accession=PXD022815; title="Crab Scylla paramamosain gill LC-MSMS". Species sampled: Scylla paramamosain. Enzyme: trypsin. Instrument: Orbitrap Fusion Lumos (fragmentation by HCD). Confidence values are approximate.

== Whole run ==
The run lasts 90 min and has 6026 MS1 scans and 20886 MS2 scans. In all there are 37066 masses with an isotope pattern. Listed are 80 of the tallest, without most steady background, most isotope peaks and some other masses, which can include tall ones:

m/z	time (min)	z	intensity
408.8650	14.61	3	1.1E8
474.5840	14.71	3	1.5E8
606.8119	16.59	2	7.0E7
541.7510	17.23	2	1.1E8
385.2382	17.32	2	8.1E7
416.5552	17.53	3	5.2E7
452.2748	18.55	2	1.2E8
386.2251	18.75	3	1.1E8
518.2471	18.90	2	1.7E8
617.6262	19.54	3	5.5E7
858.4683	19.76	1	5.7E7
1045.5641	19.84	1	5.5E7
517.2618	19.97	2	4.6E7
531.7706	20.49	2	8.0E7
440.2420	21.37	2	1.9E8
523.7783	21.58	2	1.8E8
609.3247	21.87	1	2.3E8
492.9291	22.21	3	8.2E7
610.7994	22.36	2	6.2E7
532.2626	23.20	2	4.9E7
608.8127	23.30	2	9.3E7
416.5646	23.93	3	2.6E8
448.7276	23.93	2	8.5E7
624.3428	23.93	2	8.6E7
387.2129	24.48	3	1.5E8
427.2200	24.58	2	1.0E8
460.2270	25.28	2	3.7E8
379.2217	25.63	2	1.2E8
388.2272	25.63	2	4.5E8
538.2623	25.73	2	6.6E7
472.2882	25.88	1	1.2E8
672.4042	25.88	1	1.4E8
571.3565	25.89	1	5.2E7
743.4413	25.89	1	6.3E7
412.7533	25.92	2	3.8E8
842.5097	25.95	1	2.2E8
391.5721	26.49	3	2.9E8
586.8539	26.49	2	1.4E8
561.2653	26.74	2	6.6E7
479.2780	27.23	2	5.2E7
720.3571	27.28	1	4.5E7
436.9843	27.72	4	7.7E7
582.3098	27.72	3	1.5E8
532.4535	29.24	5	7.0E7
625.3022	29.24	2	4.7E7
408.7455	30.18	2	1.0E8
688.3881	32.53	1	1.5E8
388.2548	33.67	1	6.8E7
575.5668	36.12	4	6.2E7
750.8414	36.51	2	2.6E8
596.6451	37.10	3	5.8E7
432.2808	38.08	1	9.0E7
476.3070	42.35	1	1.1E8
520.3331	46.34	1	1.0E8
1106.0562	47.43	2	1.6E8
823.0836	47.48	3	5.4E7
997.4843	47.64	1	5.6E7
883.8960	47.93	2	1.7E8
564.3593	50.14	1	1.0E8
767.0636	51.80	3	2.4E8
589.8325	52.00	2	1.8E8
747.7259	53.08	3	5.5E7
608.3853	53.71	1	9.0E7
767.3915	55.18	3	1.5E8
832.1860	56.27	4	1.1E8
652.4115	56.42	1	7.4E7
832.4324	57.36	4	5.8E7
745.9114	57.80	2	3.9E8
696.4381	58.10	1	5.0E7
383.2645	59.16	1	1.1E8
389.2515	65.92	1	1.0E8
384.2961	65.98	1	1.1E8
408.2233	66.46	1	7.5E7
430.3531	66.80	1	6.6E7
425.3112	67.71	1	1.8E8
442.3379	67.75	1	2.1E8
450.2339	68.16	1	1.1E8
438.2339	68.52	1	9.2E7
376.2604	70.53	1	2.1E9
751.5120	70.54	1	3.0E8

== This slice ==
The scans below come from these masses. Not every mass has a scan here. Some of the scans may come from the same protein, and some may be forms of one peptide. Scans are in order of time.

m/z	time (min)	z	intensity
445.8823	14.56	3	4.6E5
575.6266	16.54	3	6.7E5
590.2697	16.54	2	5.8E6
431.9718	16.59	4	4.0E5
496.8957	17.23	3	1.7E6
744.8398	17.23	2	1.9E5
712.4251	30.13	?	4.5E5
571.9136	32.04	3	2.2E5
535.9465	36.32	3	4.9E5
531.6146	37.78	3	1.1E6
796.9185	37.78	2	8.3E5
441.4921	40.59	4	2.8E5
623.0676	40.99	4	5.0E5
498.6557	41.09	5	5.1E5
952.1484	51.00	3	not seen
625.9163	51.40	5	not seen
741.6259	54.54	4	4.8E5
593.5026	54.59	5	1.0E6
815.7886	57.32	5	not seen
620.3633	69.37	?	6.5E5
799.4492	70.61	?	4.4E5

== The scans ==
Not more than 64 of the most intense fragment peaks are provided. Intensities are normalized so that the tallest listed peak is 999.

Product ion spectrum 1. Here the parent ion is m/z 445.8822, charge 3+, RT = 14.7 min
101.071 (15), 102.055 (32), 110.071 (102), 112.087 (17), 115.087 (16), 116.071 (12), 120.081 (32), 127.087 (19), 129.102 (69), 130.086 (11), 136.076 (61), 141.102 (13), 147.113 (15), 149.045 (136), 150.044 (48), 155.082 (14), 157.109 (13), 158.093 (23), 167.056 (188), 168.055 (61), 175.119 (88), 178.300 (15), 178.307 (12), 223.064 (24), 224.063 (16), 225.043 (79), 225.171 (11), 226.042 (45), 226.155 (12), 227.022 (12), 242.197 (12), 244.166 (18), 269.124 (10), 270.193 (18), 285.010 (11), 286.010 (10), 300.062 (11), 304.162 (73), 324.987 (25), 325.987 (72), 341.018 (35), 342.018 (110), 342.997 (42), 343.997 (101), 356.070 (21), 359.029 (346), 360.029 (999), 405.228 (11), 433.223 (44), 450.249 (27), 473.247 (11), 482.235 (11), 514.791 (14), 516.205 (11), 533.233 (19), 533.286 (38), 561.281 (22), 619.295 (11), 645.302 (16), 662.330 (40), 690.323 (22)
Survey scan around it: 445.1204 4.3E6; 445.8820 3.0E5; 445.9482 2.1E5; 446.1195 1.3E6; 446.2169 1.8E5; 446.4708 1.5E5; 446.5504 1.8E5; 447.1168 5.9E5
Peak annotations: [(175.119, "y1"), (304.162, "y2"), (533.233, "y4"), (270.193, "b2"), (433.223, "b3"), (561.281, "b4"), (690.323, "b5"), (157.109, "y1-18"), (158.093, "y1-17"), (516.205, "y4-17"), (127.087, "b2-17(2+)"), (242.197, "a2"), (405.228, "a3"), (533.286, "a4"), (662.330, "a5"), (101.071, "Q immonium"), (102.055, "E immonium"), (112.087, "R-17 immonium")]
Interpretation: RLM[Dioxidation]QELNDER - toss-up, 40%; or something else - toss-up, 60%
From: a variant or close relative of Hemocyanin subunit 1 (A0A0U1ZVT9), if the peptide is right

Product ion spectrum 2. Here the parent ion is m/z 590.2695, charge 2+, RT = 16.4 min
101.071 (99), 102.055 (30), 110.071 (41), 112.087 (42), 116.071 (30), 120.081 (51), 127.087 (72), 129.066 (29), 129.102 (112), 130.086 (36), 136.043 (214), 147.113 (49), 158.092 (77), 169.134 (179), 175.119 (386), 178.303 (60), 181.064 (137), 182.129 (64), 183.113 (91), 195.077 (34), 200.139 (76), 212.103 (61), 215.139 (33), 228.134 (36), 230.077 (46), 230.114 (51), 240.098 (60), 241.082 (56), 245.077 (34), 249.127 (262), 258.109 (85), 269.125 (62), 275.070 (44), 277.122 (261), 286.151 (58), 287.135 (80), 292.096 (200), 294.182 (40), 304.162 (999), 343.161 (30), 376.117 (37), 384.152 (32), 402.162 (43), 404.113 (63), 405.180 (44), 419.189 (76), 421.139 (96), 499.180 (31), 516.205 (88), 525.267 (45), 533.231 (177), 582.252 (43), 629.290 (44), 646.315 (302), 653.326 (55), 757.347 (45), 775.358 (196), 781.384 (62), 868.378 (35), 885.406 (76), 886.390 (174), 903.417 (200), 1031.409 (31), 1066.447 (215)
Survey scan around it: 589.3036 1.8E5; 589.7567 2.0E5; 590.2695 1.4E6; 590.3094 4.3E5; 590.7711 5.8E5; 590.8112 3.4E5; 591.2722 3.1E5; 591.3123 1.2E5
Peak annotations: [(175.119, "y1"), (304.162, "y2"), (419.189, "y3"), (533.231, "y4"), (646.315, "y5"), (775.358, "y6"), (903.417, "y7"), (1066.447, "y8"), (277.122, "b2"), (405.180, "b3"), (158.092, "y1-17"), (286.151, "y2-18"), (287.135, "y2-17"), (402.162, "y3-17"), (757.347, "y6-18"), (885.406, "y7-18"), (886.390, "y7-17"), (249.127, "a2"), (200.139, "int LN-28"), (228.134, "int LN"), (230.077, "int ND"), (230.114, "int QE-28"), (240.098, "int QE-18"), (245.077, "int DE"), (258.109, "int QE"), (292.096, "int M[Dioxidation]Q"), (343.161, "int LND"), (421.139, "int M[Dioxidation]QE"), (101.071, "Q immonium"), (102.055, "E immonium"), (112.087, "R-17 immonium")]
Interpretation: LM[Dioxidation]QELNDER - very likely, 90%
From: a variant or close relative of Hemocyanin subunit 1 (A0A0U1ZVT9)

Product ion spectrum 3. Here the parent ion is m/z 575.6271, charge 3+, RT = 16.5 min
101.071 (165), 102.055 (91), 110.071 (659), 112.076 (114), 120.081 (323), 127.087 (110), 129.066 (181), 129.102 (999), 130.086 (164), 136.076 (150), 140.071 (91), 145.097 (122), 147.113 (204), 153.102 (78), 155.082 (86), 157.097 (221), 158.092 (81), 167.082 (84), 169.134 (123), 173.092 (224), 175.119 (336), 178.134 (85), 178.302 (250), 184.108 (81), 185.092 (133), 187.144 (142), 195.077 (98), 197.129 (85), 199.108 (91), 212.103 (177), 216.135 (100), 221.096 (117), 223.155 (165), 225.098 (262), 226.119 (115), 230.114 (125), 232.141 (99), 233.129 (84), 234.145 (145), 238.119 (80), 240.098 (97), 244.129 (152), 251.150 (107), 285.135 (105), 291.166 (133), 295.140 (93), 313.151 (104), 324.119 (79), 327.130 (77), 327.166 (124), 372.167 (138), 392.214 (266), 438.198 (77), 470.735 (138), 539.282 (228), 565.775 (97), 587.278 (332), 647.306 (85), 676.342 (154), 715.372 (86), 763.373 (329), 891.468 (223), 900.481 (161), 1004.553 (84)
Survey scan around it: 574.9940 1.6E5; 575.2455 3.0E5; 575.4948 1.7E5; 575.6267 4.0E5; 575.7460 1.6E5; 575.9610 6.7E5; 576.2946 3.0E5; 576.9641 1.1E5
Peak annotations: [(147.113, "y1"), (234.145, "y2"), (291.166, "y3"), (392.214, "y4"), (539.282, "y5"), (676.342, "y6"), (763.373, "y7"), (891.468, "y8"), (1004.553, "y9"), (129.102, "y1-18"), (130.086, "y1-17"), (216.135, "y2-18"), (185.092, "b2-64"), (313.151, "b3-64"), (221.096, "a2"), (226.119, "int TAA-18"), (244.129, "int TAA"), (372.167, "int SHF"), (101.071, "Q immonium"), (110.071, "H immonium"), (120.081, "F immonium")]
Interpretation: M[Oxidation]TQTAATIKSHFTGSK - near certain, 99%
From: a variant or close relative of Hemocyanin subunit 1 (A0A0U1ZVT9)

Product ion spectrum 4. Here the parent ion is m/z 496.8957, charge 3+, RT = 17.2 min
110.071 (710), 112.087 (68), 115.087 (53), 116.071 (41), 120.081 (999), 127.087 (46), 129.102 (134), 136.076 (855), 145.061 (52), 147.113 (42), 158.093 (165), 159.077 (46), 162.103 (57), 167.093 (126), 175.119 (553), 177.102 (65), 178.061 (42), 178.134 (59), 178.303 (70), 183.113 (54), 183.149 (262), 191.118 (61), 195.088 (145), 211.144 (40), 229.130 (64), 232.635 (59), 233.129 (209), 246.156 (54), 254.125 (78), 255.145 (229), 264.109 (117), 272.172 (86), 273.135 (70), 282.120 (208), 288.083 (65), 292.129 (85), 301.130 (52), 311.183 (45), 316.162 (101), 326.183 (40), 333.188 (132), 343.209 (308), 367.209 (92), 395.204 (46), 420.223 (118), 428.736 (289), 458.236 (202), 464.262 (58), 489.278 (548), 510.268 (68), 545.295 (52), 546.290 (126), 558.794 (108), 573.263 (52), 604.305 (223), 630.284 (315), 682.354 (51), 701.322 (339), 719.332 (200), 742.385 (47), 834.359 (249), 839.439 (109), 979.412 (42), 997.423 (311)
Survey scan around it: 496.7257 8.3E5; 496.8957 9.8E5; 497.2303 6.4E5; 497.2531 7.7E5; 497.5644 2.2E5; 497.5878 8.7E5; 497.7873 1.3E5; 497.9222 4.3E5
Peak annotations: [(175.119, "y1"), (246.156, "y2"), (333.188, "y3"), (489.278, "y5"), (604.305, "y6"), (719.332, "y7"), (834.359, "y8"), (997.423, "y9"), (211.144, "b2"), (158.093, "y1-17"), (229.130, "y2-17"), (316.162, "y3-17"), (701.322, "y7-18"), (979.412, "y9-18"), (183.149, "a2"), (145.061, "int SG"), (159.077, "int SA"), (167.093, "int GH-28"), (195.088, "int GH"), (264.109, "int SGH-18"), (273.135, "int HY-28"), (282.120, "int SGH"), (288.083, "int DDG"), (301.130, "int HY"), (395.204, "int LSGH"), (110.071, "H immonium"), (112.087, "R-17 immonium"), (136.076, "Y immonium")]
Interpretation: PLSGHYDDDGVSAR - near certain, 99%
From: a variant or close relative of Hemocyanin subunit 1 (A0A0U1ZVT9)

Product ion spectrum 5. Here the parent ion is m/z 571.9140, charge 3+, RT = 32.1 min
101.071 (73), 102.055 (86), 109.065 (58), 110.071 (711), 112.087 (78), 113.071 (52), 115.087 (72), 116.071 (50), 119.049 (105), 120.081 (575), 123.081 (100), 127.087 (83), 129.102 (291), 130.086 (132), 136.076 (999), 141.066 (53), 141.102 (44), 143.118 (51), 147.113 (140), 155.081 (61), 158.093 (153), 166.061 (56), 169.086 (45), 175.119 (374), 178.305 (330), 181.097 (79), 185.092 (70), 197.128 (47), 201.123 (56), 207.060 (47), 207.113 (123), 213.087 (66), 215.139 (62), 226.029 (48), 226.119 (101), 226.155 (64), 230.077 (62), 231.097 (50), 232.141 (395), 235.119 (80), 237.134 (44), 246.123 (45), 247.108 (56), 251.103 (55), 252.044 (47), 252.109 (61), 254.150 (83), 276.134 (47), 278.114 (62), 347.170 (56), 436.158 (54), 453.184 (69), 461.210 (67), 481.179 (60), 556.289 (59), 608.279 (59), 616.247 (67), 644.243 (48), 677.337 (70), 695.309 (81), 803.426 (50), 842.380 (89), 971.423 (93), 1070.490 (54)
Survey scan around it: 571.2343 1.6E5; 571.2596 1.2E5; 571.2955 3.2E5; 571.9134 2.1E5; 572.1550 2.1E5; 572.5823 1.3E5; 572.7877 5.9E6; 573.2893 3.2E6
Peak annotations: [(175.119, "y1"), (232.141, "y2"), (347.170, "y3"), (461.210, "y4"), (608.279, "y5"), (695.309, "y6"), (842.380, "y7"), (971.423, "y8"), (1070.490, "y9"), (644.243, "b5"), (158.093, "y1-17"), (251.103, "a2"), (616.247, "a5"), (230.077, "int DN"), (237.134, "int HV"), (252.109, "int NH"), (481.179, "int DNNH"), (102.055, "E immonium"), (110.071, "H immonium"), (112.087, "R-17 immonium"), (120.081, "F immonium"), (136.076, "Y immonium")]
Interpretation: YDNNHVEFSFNDGR - near certain, 99%
From: a variant or close relative of Hemocyanin subunit 1 (A0A0U1ZVT9)

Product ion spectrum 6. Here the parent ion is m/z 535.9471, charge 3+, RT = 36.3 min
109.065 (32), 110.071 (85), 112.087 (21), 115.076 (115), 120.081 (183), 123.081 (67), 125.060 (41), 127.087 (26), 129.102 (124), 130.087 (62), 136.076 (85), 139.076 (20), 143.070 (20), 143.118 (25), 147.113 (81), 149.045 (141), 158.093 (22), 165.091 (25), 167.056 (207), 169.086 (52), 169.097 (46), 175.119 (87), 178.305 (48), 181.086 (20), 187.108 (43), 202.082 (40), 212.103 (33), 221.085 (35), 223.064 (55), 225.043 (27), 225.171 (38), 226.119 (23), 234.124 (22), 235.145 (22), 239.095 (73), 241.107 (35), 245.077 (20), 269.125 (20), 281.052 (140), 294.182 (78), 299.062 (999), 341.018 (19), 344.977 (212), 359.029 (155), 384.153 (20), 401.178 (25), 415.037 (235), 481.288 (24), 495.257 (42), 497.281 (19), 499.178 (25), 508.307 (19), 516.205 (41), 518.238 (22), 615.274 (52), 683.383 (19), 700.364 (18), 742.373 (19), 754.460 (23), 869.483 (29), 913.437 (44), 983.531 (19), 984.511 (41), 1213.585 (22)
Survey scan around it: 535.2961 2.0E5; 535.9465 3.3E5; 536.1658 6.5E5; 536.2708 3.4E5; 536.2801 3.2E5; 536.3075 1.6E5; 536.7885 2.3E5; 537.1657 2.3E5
Peak annotations: [(147.113, "y1"), (294.182, "y2"), (495.257, "y4"), (615.274, "b5"), (129.102, "y1-18"), (130.087, "y1-17"), (187.108, "a2"), (112.087, "R-17 immonium"), (120.081, "F immonium")]
Interpretation: VDDERIINGVSNFK - very likely, 90%
From: a variant or close relative of Hemocyanin subunit 1 (A0A0U1ZVT9)

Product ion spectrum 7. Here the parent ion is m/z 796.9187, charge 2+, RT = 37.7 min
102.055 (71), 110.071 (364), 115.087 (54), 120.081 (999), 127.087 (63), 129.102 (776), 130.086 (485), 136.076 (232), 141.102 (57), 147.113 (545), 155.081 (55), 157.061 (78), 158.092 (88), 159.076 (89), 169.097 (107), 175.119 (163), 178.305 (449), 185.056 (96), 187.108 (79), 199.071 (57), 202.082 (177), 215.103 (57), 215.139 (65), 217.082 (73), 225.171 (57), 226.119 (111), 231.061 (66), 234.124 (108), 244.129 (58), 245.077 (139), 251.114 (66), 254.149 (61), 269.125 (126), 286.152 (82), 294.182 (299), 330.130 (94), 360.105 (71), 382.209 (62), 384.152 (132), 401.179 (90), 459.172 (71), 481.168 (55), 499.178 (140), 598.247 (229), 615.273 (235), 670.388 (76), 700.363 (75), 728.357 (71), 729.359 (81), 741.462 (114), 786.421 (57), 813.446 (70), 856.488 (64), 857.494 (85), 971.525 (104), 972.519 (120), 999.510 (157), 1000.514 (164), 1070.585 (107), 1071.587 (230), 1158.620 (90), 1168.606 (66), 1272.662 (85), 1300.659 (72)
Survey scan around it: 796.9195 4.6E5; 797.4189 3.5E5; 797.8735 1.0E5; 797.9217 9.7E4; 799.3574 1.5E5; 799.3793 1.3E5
Peak annotations: [(147.113, "y1"), (294.182, "y2"), (215.103, "b2"), (330.130, "b3"), (459.172, "b4"), (615.273, "b5"), (728.357, "b6"), (999.510, "b9"), (129.102, "y1-18"), (130.086, "y1-17"), (598.247, "b5-17"), (187.108, "a2"), (700.363, "a6"), (226.119, "int GVS-18"), (244.129, "int GVS"), (360.105, "int DDE"), (401.179, "int DER"), (102.055, "E immonium"), (120.081, "F immonium"), (1000.514, "b9 isotope")]
Interpretation: VDDERIITGVSNFK - near certain, 99%
From: a variant or close relative of Hemocyanin subunit 1 (A0A0U1ZVT9)

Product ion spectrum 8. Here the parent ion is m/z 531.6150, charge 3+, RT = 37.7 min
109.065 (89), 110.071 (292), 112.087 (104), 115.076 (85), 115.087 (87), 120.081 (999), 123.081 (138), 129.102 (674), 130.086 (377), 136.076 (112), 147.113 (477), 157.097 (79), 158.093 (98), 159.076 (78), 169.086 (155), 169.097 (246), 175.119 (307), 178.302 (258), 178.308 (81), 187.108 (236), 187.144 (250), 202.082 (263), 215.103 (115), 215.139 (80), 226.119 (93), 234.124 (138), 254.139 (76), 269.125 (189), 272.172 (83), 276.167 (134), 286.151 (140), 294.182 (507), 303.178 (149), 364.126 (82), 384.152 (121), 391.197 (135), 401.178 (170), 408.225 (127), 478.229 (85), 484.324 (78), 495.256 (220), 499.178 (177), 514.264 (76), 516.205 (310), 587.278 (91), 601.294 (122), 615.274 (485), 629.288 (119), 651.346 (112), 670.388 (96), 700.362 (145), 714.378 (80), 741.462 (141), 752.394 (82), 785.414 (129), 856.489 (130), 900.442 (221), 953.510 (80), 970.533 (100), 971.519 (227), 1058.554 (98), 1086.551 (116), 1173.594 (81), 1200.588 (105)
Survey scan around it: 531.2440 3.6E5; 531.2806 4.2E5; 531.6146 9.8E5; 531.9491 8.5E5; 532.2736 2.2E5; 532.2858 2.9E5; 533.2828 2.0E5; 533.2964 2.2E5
The same neutral mass as scan 7, at another charge and at about the same time. The peaks in common include that scan's b2, b5, y1 and y2.
Peak annotations: [(147.113, "y1"), (294.182, "y2"), (408.225, "y3"), (495.256, "y4"), (651.346, "y6"), (752.394, "y7"), (215.103, "b2"), (615.274, "b5"), (129.102, "y1-18"), (130.086, "y1-17"), (391.197, "y3-17"), (478.229, "y4-17"), (187.108, "a2"), (587.278, "a5"), (401.178, "int DER"), (484.324, "int RIIT"), (514.264, "int DERI"), (516.205, "int DDER"), (112.087, "R-17 immonium"), (120.081, "F immonium")]
Interpretation: VDDERIITGVSNFK - near certain, 99%
From: a variant or close relative of Hemocyanin subunit 1 (A0A0U1ZVT9)

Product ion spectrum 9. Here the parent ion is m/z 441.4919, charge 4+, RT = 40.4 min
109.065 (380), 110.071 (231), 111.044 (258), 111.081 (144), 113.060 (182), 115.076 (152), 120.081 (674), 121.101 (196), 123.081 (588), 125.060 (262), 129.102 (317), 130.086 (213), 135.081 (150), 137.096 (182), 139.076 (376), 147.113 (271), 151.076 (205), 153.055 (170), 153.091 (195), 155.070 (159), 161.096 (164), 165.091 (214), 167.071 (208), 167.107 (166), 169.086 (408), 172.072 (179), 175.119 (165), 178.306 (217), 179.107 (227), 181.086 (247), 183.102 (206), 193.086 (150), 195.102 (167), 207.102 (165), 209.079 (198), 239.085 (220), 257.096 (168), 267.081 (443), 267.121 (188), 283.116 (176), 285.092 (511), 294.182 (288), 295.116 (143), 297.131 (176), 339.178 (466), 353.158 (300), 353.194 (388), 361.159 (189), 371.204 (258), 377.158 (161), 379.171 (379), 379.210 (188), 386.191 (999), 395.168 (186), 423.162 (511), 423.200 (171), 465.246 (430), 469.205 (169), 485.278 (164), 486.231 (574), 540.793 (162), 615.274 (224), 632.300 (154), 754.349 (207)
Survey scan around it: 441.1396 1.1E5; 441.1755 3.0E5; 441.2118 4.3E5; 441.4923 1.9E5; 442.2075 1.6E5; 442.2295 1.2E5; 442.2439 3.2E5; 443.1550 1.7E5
Peak annotations: [(147.113, "y1"), (294.182, "y2"), (465.246, "y4"), (371.204, "b3"), (486.231, "b4"), (615.274, "b5"), (386.191, "b6(2+)"), (129.102, "y1-18"), (130.086, "y1-17"), (120.081, "b2-17(2+)"), (353.194, "b3-18"), (469.205, "b4-17"), (754.349, "b6-17"), (540.793, "b9-18(2+)")]
Interpretation: RVDDERIITSLGNFK - near certain, 99%
From: a variant or close relative of Hemocyanin subunit 1 (A0A0U1ZVT9)

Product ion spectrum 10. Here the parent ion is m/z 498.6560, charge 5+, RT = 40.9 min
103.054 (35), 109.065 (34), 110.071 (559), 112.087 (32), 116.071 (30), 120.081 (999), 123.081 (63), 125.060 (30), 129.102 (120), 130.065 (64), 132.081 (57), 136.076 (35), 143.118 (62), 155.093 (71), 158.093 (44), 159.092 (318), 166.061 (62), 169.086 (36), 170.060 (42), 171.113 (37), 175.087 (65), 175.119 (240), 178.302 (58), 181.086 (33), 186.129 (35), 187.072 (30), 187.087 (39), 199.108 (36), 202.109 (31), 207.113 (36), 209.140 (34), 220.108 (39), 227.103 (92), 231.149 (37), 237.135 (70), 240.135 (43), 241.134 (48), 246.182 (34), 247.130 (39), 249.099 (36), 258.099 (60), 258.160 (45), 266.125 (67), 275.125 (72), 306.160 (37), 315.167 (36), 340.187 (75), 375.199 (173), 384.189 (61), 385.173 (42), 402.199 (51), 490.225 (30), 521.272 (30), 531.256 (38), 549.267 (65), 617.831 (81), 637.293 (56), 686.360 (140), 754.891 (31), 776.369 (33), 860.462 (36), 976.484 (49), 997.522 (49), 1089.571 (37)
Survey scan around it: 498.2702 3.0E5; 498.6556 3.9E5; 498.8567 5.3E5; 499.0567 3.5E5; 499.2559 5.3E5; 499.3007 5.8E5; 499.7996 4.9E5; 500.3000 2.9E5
Peak annotations: [(175.119, "y1"), (375.199, "y3"), (490.225, "y4"), (637.293, "y5"), (617.831, "y10(2+)"), (686.360, "y11(2+)"), (754.891, "y12(2+)"), (315.167, "b3"), (402.199, "b4"), (549.267, "b5"), (158.093, "y1-17"), (776.369, "y6-17"), (976.484, "y8-17"), (1089.571, "y9-17"), (384.189, "b4-18"), (385.173, "b4-17"), (531.256, "b5-18"), (521.272, "a5"), (187.072, "int GE"), (209.140, "int VH-28"), (237.135, "int VH"), (247.130, "int HH-28"), (266.125, "int HQ"), (275.125, "int HH"), (110.071, "H immonium"), (112.087, "R-17 immonium"), (120.081, "F immonium"), (159.092, "W immonium")]
Interpretation: KGESFFWVHHQLTVRFDAER - near certain, 99%
From: a variant or close relative of Hemocyanin subunit 1 (A0A0U1ZVT9)

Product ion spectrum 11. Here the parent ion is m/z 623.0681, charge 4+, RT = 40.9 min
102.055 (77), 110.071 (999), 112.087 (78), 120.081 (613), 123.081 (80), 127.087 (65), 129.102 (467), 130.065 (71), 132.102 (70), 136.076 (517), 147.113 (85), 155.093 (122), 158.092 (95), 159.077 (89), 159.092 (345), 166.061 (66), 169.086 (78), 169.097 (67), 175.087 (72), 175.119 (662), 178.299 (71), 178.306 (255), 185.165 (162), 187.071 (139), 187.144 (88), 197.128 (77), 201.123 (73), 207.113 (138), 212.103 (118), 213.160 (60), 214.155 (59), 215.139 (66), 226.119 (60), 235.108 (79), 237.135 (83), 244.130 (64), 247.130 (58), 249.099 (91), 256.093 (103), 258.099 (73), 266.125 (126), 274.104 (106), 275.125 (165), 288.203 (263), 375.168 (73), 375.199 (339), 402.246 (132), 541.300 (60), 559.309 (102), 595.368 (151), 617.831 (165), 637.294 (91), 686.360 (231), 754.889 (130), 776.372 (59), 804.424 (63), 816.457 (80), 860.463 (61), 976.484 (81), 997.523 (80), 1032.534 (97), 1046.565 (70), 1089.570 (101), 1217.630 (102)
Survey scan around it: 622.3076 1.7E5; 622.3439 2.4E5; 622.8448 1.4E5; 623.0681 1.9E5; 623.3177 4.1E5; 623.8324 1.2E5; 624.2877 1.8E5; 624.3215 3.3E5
The same neutral mass as scan 10, in a different charge state and at about the same time. Shared peaks include scan 10's y1, y3, y5, y10(2+), y11(2+) and y12(2+).
Peak annotations: [(175.119, "y1"), (375.199, "y3"), (637.294, "y5"), (617.831, "y10(2+)"), (686.360, "y11(2+)"), (754.889, "y12(2+)"), (804.424, "y13(2+)"), (158.092, "y1-17"), (776.372, "y6-17"), (976.484, "y8-17"), (1089.570, "y9-17"), (1217.630, "y10-17"), (169.097, "b2-17"), (159.077, "int GE-28"), (187.071, "int GE"), (187.144, "int LT-28"), (197.128, "int LT-18"), (201.123, "int TV"), (207.113, "int SF-28"), (215.139, "int LT"), (235.108, "int SF"), (237.135, "int VH"), (247.130, "int HH-28"), (256.093, "int GES-18"), (266.125, "int HQ"), (274.104, "int GES"), (275.125, "int HH"), (102.055, "E immonium"), (110.071, "H immonium"), (112.087, "R-17 immonium"), (120.081, "F immonium"), (159.092, "W immonium")]
Interpretation: KGESFFWVHHQLTVRFDAER - very likely, 90%
From: a variant or close relative of Hemocyanin subunit 1 (A0A0U1ZVT9)

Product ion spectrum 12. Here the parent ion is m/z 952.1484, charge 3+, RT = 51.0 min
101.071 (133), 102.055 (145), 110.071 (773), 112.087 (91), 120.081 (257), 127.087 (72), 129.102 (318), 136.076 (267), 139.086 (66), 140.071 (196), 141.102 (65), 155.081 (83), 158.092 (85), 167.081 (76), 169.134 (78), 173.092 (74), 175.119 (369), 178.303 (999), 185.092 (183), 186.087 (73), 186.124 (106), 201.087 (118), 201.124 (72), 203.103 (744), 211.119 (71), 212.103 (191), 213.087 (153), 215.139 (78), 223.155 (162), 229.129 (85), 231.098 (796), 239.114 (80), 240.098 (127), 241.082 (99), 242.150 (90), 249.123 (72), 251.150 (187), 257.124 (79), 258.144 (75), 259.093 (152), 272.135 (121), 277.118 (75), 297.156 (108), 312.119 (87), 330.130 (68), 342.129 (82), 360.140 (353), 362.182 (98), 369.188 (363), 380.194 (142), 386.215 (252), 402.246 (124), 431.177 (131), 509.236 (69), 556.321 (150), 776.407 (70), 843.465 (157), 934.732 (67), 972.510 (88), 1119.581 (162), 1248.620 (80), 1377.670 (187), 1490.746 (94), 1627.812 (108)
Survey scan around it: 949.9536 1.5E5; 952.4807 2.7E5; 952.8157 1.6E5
Peak annotations: [(175.119, "y1"), (386.215, "y3"), (556.321, "y5"), (843.465, "y8"), (972.510, "y9"), (1119.581, "y10"), (1248.620, "y11"), (1377.670, "y12"), (1490.746, "y13"), (1627.812, "y14"), (231.098, "b2"), (360.140, "b3"), (431.177, "b4"), (158.092, "y1-17"), (272.135, "y2-17"), (369.188, "y3-17"), (213.087, "b2-18"), (342.129, "b3-18"), (203.103, "a2"), (173.092, "int EA-28"), (186.087, "int QG"), (186.124, "int GK"), (201.087, "int EA"), (201.124, "int SL"), (212.103, "int PN"), (223.155, "int LH-28"), (229.129, "int QQ-28"), (241.082, "int EE-18"), (242.150, "int IQ"), (249.123, "int EF-28"), (251.150, "int LH"), (257.124, "int QQ"), (258.144, "int KE"), (259.093, "int EE"), (277.118, "int EF"), (312.119, "int EEA-18"), (330.130, "int EEA"), (362.182, "int ELH-18"), (380.194, "int ELH"), (509.236, "int HIEE"), (101.071, "Q immonium"), (102.055, "E immonium"), (110.071, "H immonium"), (112.087, "R-17 immonium"), (120.081, "F immonium")]
Interpretation: TEEAIQQGKELHIEEFESSLGLPNR - near certain, 99%
From: a variant or close relative of Hemocyanin subunit 1 (A0A0U1ZVT9)

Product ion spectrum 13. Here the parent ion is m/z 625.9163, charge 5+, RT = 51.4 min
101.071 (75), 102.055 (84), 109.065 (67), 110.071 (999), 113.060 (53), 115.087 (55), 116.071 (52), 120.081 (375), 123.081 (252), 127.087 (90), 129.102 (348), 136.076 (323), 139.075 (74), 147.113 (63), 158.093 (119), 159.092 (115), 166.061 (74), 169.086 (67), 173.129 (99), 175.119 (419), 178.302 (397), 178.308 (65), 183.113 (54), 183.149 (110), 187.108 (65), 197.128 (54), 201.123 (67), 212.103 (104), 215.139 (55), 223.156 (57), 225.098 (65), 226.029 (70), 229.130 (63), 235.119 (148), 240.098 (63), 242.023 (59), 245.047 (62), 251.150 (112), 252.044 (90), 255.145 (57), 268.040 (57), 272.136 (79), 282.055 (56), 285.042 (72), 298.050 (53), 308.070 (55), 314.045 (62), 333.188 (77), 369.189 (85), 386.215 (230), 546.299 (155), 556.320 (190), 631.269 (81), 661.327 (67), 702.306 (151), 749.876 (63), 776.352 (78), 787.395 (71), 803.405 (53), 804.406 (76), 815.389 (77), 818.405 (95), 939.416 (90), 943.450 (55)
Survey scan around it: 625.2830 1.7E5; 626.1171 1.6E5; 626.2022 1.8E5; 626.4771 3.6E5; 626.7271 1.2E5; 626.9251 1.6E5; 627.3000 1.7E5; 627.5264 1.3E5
Against scan 12, the neutral mass is about 271.12 Da heavier. The peaks in common include that scan's y1, y3 and y5. Shifted by that mass: scan 12's b3 to 631.269 (b5 here), b4 to 702.306 (b6 here).
Peak annotations: [(175.119, "y1"), (386.215, "y3"), (556.320, "y5"), (272.136, "b2"), (631.269, "b5"), (702.306, "b6"), (815.389, "b7"), (943.450, "b8"), (749.876, "b13(2+)"), (818.405, "b14(2+)"), (158.093, "y1-17"), (369.189, "y3-17"), (787.395, "a7"), (101.071, "Q immonium"), (102.055, "E immonium"), (110.071, "H immonium"), (120.081, "F immonium")]
Interpretation: DRTEEAIQQGKELHIEEFESSLGLPNR - very likely, 90%
From: a variant or close relative of Hemocyanin subunit 1 (A0A0U1ZVT9)

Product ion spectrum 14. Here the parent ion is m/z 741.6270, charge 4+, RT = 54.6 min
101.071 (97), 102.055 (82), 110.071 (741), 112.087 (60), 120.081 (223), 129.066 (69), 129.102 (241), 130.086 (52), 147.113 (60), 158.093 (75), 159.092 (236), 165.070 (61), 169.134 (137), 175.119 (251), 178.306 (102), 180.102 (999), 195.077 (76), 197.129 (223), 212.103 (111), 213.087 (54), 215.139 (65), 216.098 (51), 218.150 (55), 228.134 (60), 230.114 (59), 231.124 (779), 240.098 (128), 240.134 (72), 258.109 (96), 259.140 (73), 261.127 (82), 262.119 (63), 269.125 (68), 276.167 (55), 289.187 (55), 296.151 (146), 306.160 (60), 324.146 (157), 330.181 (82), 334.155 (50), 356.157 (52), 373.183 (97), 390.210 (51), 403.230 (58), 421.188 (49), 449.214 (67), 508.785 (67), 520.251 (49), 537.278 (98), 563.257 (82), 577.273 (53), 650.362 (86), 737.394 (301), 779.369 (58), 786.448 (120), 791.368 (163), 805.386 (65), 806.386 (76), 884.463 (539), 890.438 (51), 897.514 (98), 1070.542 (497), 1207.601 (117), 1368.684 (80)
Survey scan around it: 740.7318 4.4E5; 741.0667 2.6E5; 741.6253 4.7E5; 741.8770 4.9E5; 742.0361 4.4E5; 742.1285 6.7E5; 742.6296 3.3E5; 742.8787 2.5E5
Peak annotations: [(175.119, "y1"), (276.167, "y2"), (390.210, "y3"), (537.278, "y4"), (650.362, "y5"), (737.394, "y6"), (884.463, "y7"), (1070.542, "y8"), (1207.601, "y9"), (261.127, "b2"), (158.093, "y1-17"), (259.140, "y2-17"), (373.183, "y3-17"), (520.251, "y4-17"), (197.129, "b2-64"), (806.386, "b13-17(2+)"), (421.188, "int WFS"), (101.071, "Q immonium"), (102.055, "E immonium"), (110.071, "H immonium"), (112.087, "R-17 immonium"), (120.081, "F immonium"), (159.092, "W immonium")]
Interpretation: LM[Oxidation]QELNDERLLEQKHWFSLFNTR - very likely, 90%
From: a variant or close relative of Hemocyanin subunit 1 (A0A0U1ZVT9)

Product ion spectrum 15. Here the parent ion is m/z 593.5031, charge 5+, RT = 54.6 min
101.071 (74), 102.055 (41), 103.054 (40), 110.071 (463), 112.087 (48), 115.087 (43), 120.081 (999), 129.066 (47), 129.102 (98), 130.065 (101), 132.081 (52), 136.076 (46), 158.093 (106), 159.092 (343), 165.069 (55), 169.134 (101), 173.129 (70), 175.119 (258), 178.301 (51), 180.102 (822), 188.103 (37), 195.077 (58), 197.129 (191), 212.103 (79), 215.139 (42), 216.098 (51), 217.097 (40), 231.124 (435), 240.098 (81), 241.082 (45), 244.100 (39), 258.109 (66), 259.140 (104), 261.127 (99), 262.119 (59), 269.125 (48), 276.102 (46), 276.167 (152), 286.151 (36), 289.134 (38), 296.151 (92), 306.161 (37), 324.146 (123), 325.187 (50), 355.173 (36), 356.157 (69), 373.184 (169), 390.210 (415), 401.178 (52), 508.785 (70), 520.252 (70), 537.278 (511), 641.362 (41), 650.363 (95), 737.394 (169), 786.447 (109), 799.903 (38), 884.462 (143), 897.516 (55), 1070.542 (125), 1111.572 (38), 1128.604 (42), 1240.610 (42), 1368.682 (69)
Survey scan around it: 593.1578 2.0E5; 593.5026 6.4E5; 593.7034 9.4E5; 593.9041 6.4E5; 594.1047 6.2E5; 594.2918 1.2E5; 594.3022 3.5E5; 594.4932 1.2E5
Same neutral mass as scan 14, at another charge and at about the same time. Shared peaks include that scan's y1, y2, y3, y4, y5, y6, y7 and y8.
Peak annotations: [(175.119, "y1"), (276.167, "y2"), (390.210, "y3"), (537.278, "y4"), (650.363, "y5"), (737.394, "y6"), (884.462, "y7"), (1070.542, "y8"), (261.127, "b2"), (158.093, "y1-17"), (259.140, "y2-17"), (373.184, "y3-17"), (520.252, "y4-17"), (197.129, "b2-64"), (325.187, "b3-64"), (1240.610, "b10-18"), (188.103, "int NT-28"), (216.098, "int NT"), (240.098, "int QE-18"), (258.109, "int QE"), (262.119, "int FN"), (276.102, "int M[Oxidation]Q"), (286.151, "int ER"), (296.151, "int HW-28"), (324.146, "int HW"), (401.178, "int DER"), (101.071, "Q immonium"), (102.055, "E immonium"), (110.071, "H immonium"), (112.087, "R-17 immonium"), (120.081, "F immonium"), (159.092, "W immonium")]
Interpretation: LM[Oxidation]QELNDERLLEQKHWFSLFNTR - very likely, 90%
From: a variant or close relative of Hemocyanin subunit 1 (A0A0U1ZVT9)

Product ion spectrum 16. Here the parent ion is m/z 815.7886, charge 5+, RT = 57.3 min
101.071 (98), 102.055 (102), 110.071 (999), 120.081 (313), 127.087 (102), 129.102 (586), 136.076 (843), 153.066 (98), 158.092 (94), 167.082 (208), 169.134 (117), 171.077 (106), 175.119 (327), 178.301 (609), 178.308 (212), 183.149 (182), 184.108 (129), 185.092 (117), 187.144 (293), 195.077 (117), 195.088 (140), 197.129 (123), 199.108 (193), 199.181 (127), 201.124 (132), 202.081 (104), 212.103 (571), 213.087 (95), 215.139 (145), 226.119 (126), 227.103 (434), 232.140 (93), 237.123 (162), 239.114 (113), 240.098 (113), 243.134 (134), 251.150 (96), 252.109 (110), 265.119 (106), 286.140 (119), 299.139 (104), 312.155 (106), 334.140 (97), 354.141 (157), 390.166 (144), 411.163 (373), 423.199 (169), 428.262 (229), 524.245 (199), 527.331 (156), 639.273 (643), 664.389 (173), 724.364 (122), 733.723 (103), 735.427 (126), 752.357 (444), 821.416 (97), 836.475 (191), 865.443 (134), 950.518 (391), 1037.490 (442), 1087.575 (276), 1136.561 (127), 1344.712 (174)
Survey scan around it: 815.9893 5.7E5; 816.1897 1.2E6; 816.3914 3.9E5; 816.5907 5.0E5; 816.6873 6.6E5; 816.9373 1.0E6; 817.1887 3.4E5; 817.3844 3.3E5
Peak annotations: [(175.119, "y1"), (232.140, "y2"), (354.141, "b3"), (411.163, "b4"), (524.245, "b5"), (639.273, "b6"), (752.357, "b7"), (865.443, "b8"), (1037.490, "b10"), (1136.561, "b11"), (158.092, "y1-17"), (428.262, "y4-64"), (527.331, "y5-64"), (664.389, "y6-64"), (735.427, "y7-64"), (836.475, "y8-64"), (950.518, "y9-64"), (1087.575, "y10-64"), (1344.712, "y13-64"), (724.364, "a7"), (286.140, "int GID"), (390.166, "int PEY"), (423.199, "int HGID"), (102.055, "E immonium"), (110.071, "H immonium"), (136.076, "Y immonium")]
Interpretation: DTHGIDILGDVIESSTYSPNPEYYGSLHNTAHVM[Oxidation]LGR - very likely, 90%
From: a variant or close relative of Hemocyanin subunit 1 (A0A0U1ZVT9)

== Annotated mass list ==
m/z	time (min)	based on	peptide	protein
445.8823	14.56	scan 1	RLM[Dioxidation]QELNDER (only a guess)	a variant or close relative of Hemocyanin subunit 1 (A0A0U1ZVT9), if the peptide is right
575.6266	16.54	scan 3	M[Oxidation]TQTAATIKSHFTGSK	a variant or close relative of Hemocyanin subunit 1 (A0A0U1ZVT9)
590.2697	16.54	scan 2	LM[Dioxidation]QELNDER	a variant or close relative of Hemocyanin subunit 1 (A0A0U1ZVT9)
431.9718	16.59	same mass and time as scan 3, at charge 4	M[Oxidation]TQTAATIKSHFTGSK	a variant or close relative of Hemocyanin subunit 1 (A0A0U1ZVT9)
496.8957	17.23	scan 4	PLSGHYDDDGVSAR	a variant or close relative of Hemocyanin subunit 1 (A0A0U1ZVT9)
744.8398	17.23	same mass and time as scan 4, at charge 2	PLSGHYDDDGVSAR	a variant or close relative of Hemocyanin subunit 1 (A0A0U1ZVT9)
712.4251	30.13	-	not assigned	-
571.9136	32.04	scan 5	YDNNHVEFSFNDGR	a variant or close relative of Hemocyanin subunit 1 (A0A0U1ZVT9)
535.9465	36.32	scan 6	VDDERIINGVSNFK	a variant or close relative of Hemocyanin subunit 1 (A0A0U1ZVT9)
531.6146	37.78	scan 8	VDDERIITGVSNFK	a variant or close relative of Hemocyanin subunit 1 (A0A0U1ZVT9)
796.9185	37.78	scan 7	VDDERIITGVSNFK	a variant or close relative of Hemocyanin subunit 1 (A0A0U1ZVT9)
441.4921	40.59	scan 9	RVDDERIITSLGNFK	a variant or close relative of Hemocyanin subunit 1 (A0A0U1ZVT9)
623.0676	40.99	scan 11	KGESFFWVHHQLTVRFDAER	a variant or close relative of Hemocyanin subunit 1 (A0A0U1ZVT9)
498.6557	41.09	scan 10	KGESFFWVHHQLTVRFDAER	a variant or close relative of Hemocyanin subunit 1 (A0A0U1ZVT9)
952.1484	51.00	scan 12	TEEAIQQGKELHIEEFESSLGLPNR	a variant or close relative of Hemocyanin subunit 1 (A0A0U1ZVT9)
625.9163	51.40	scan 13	DRTEEAIQQGKELHIEEFESSLGLPNR	a variant or close relative of Hemocyanin subunit 1 (A0A0U1ZVT9)
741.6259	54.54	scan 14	LM[Oxidation]QELNDERLLEQKHWFSLFNTR	a variant or close relative of Hemocyanin subunit 1 (A0A0U1ZVT9)
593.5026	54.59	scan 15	LM[Oxidation]QELNDERLLEQKHWFSLFNTR	a variant or close relative of Hemocyanin subunit 1 (A0A0U1ZVT9)
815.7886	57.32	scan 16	DTHGIDILGDVIESSTYSPNPEYYGSLHNTAHVM[Oxidation]LGR	a variant or close relative of Hemocyanin subunit 1 (A0A0U1ZVT9)
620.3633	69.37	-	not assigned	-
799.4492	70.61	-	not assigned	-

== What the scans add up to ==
- Scans 2, 3, 4, 5, 6, 7, 8, 9, 10, 11, 12, 13, 14, 15 and 16: 12 peptides of Hemocyanin subunit 1 (A0A0U1ZVT9) or of its close relatives. Scan 1 may belong here too.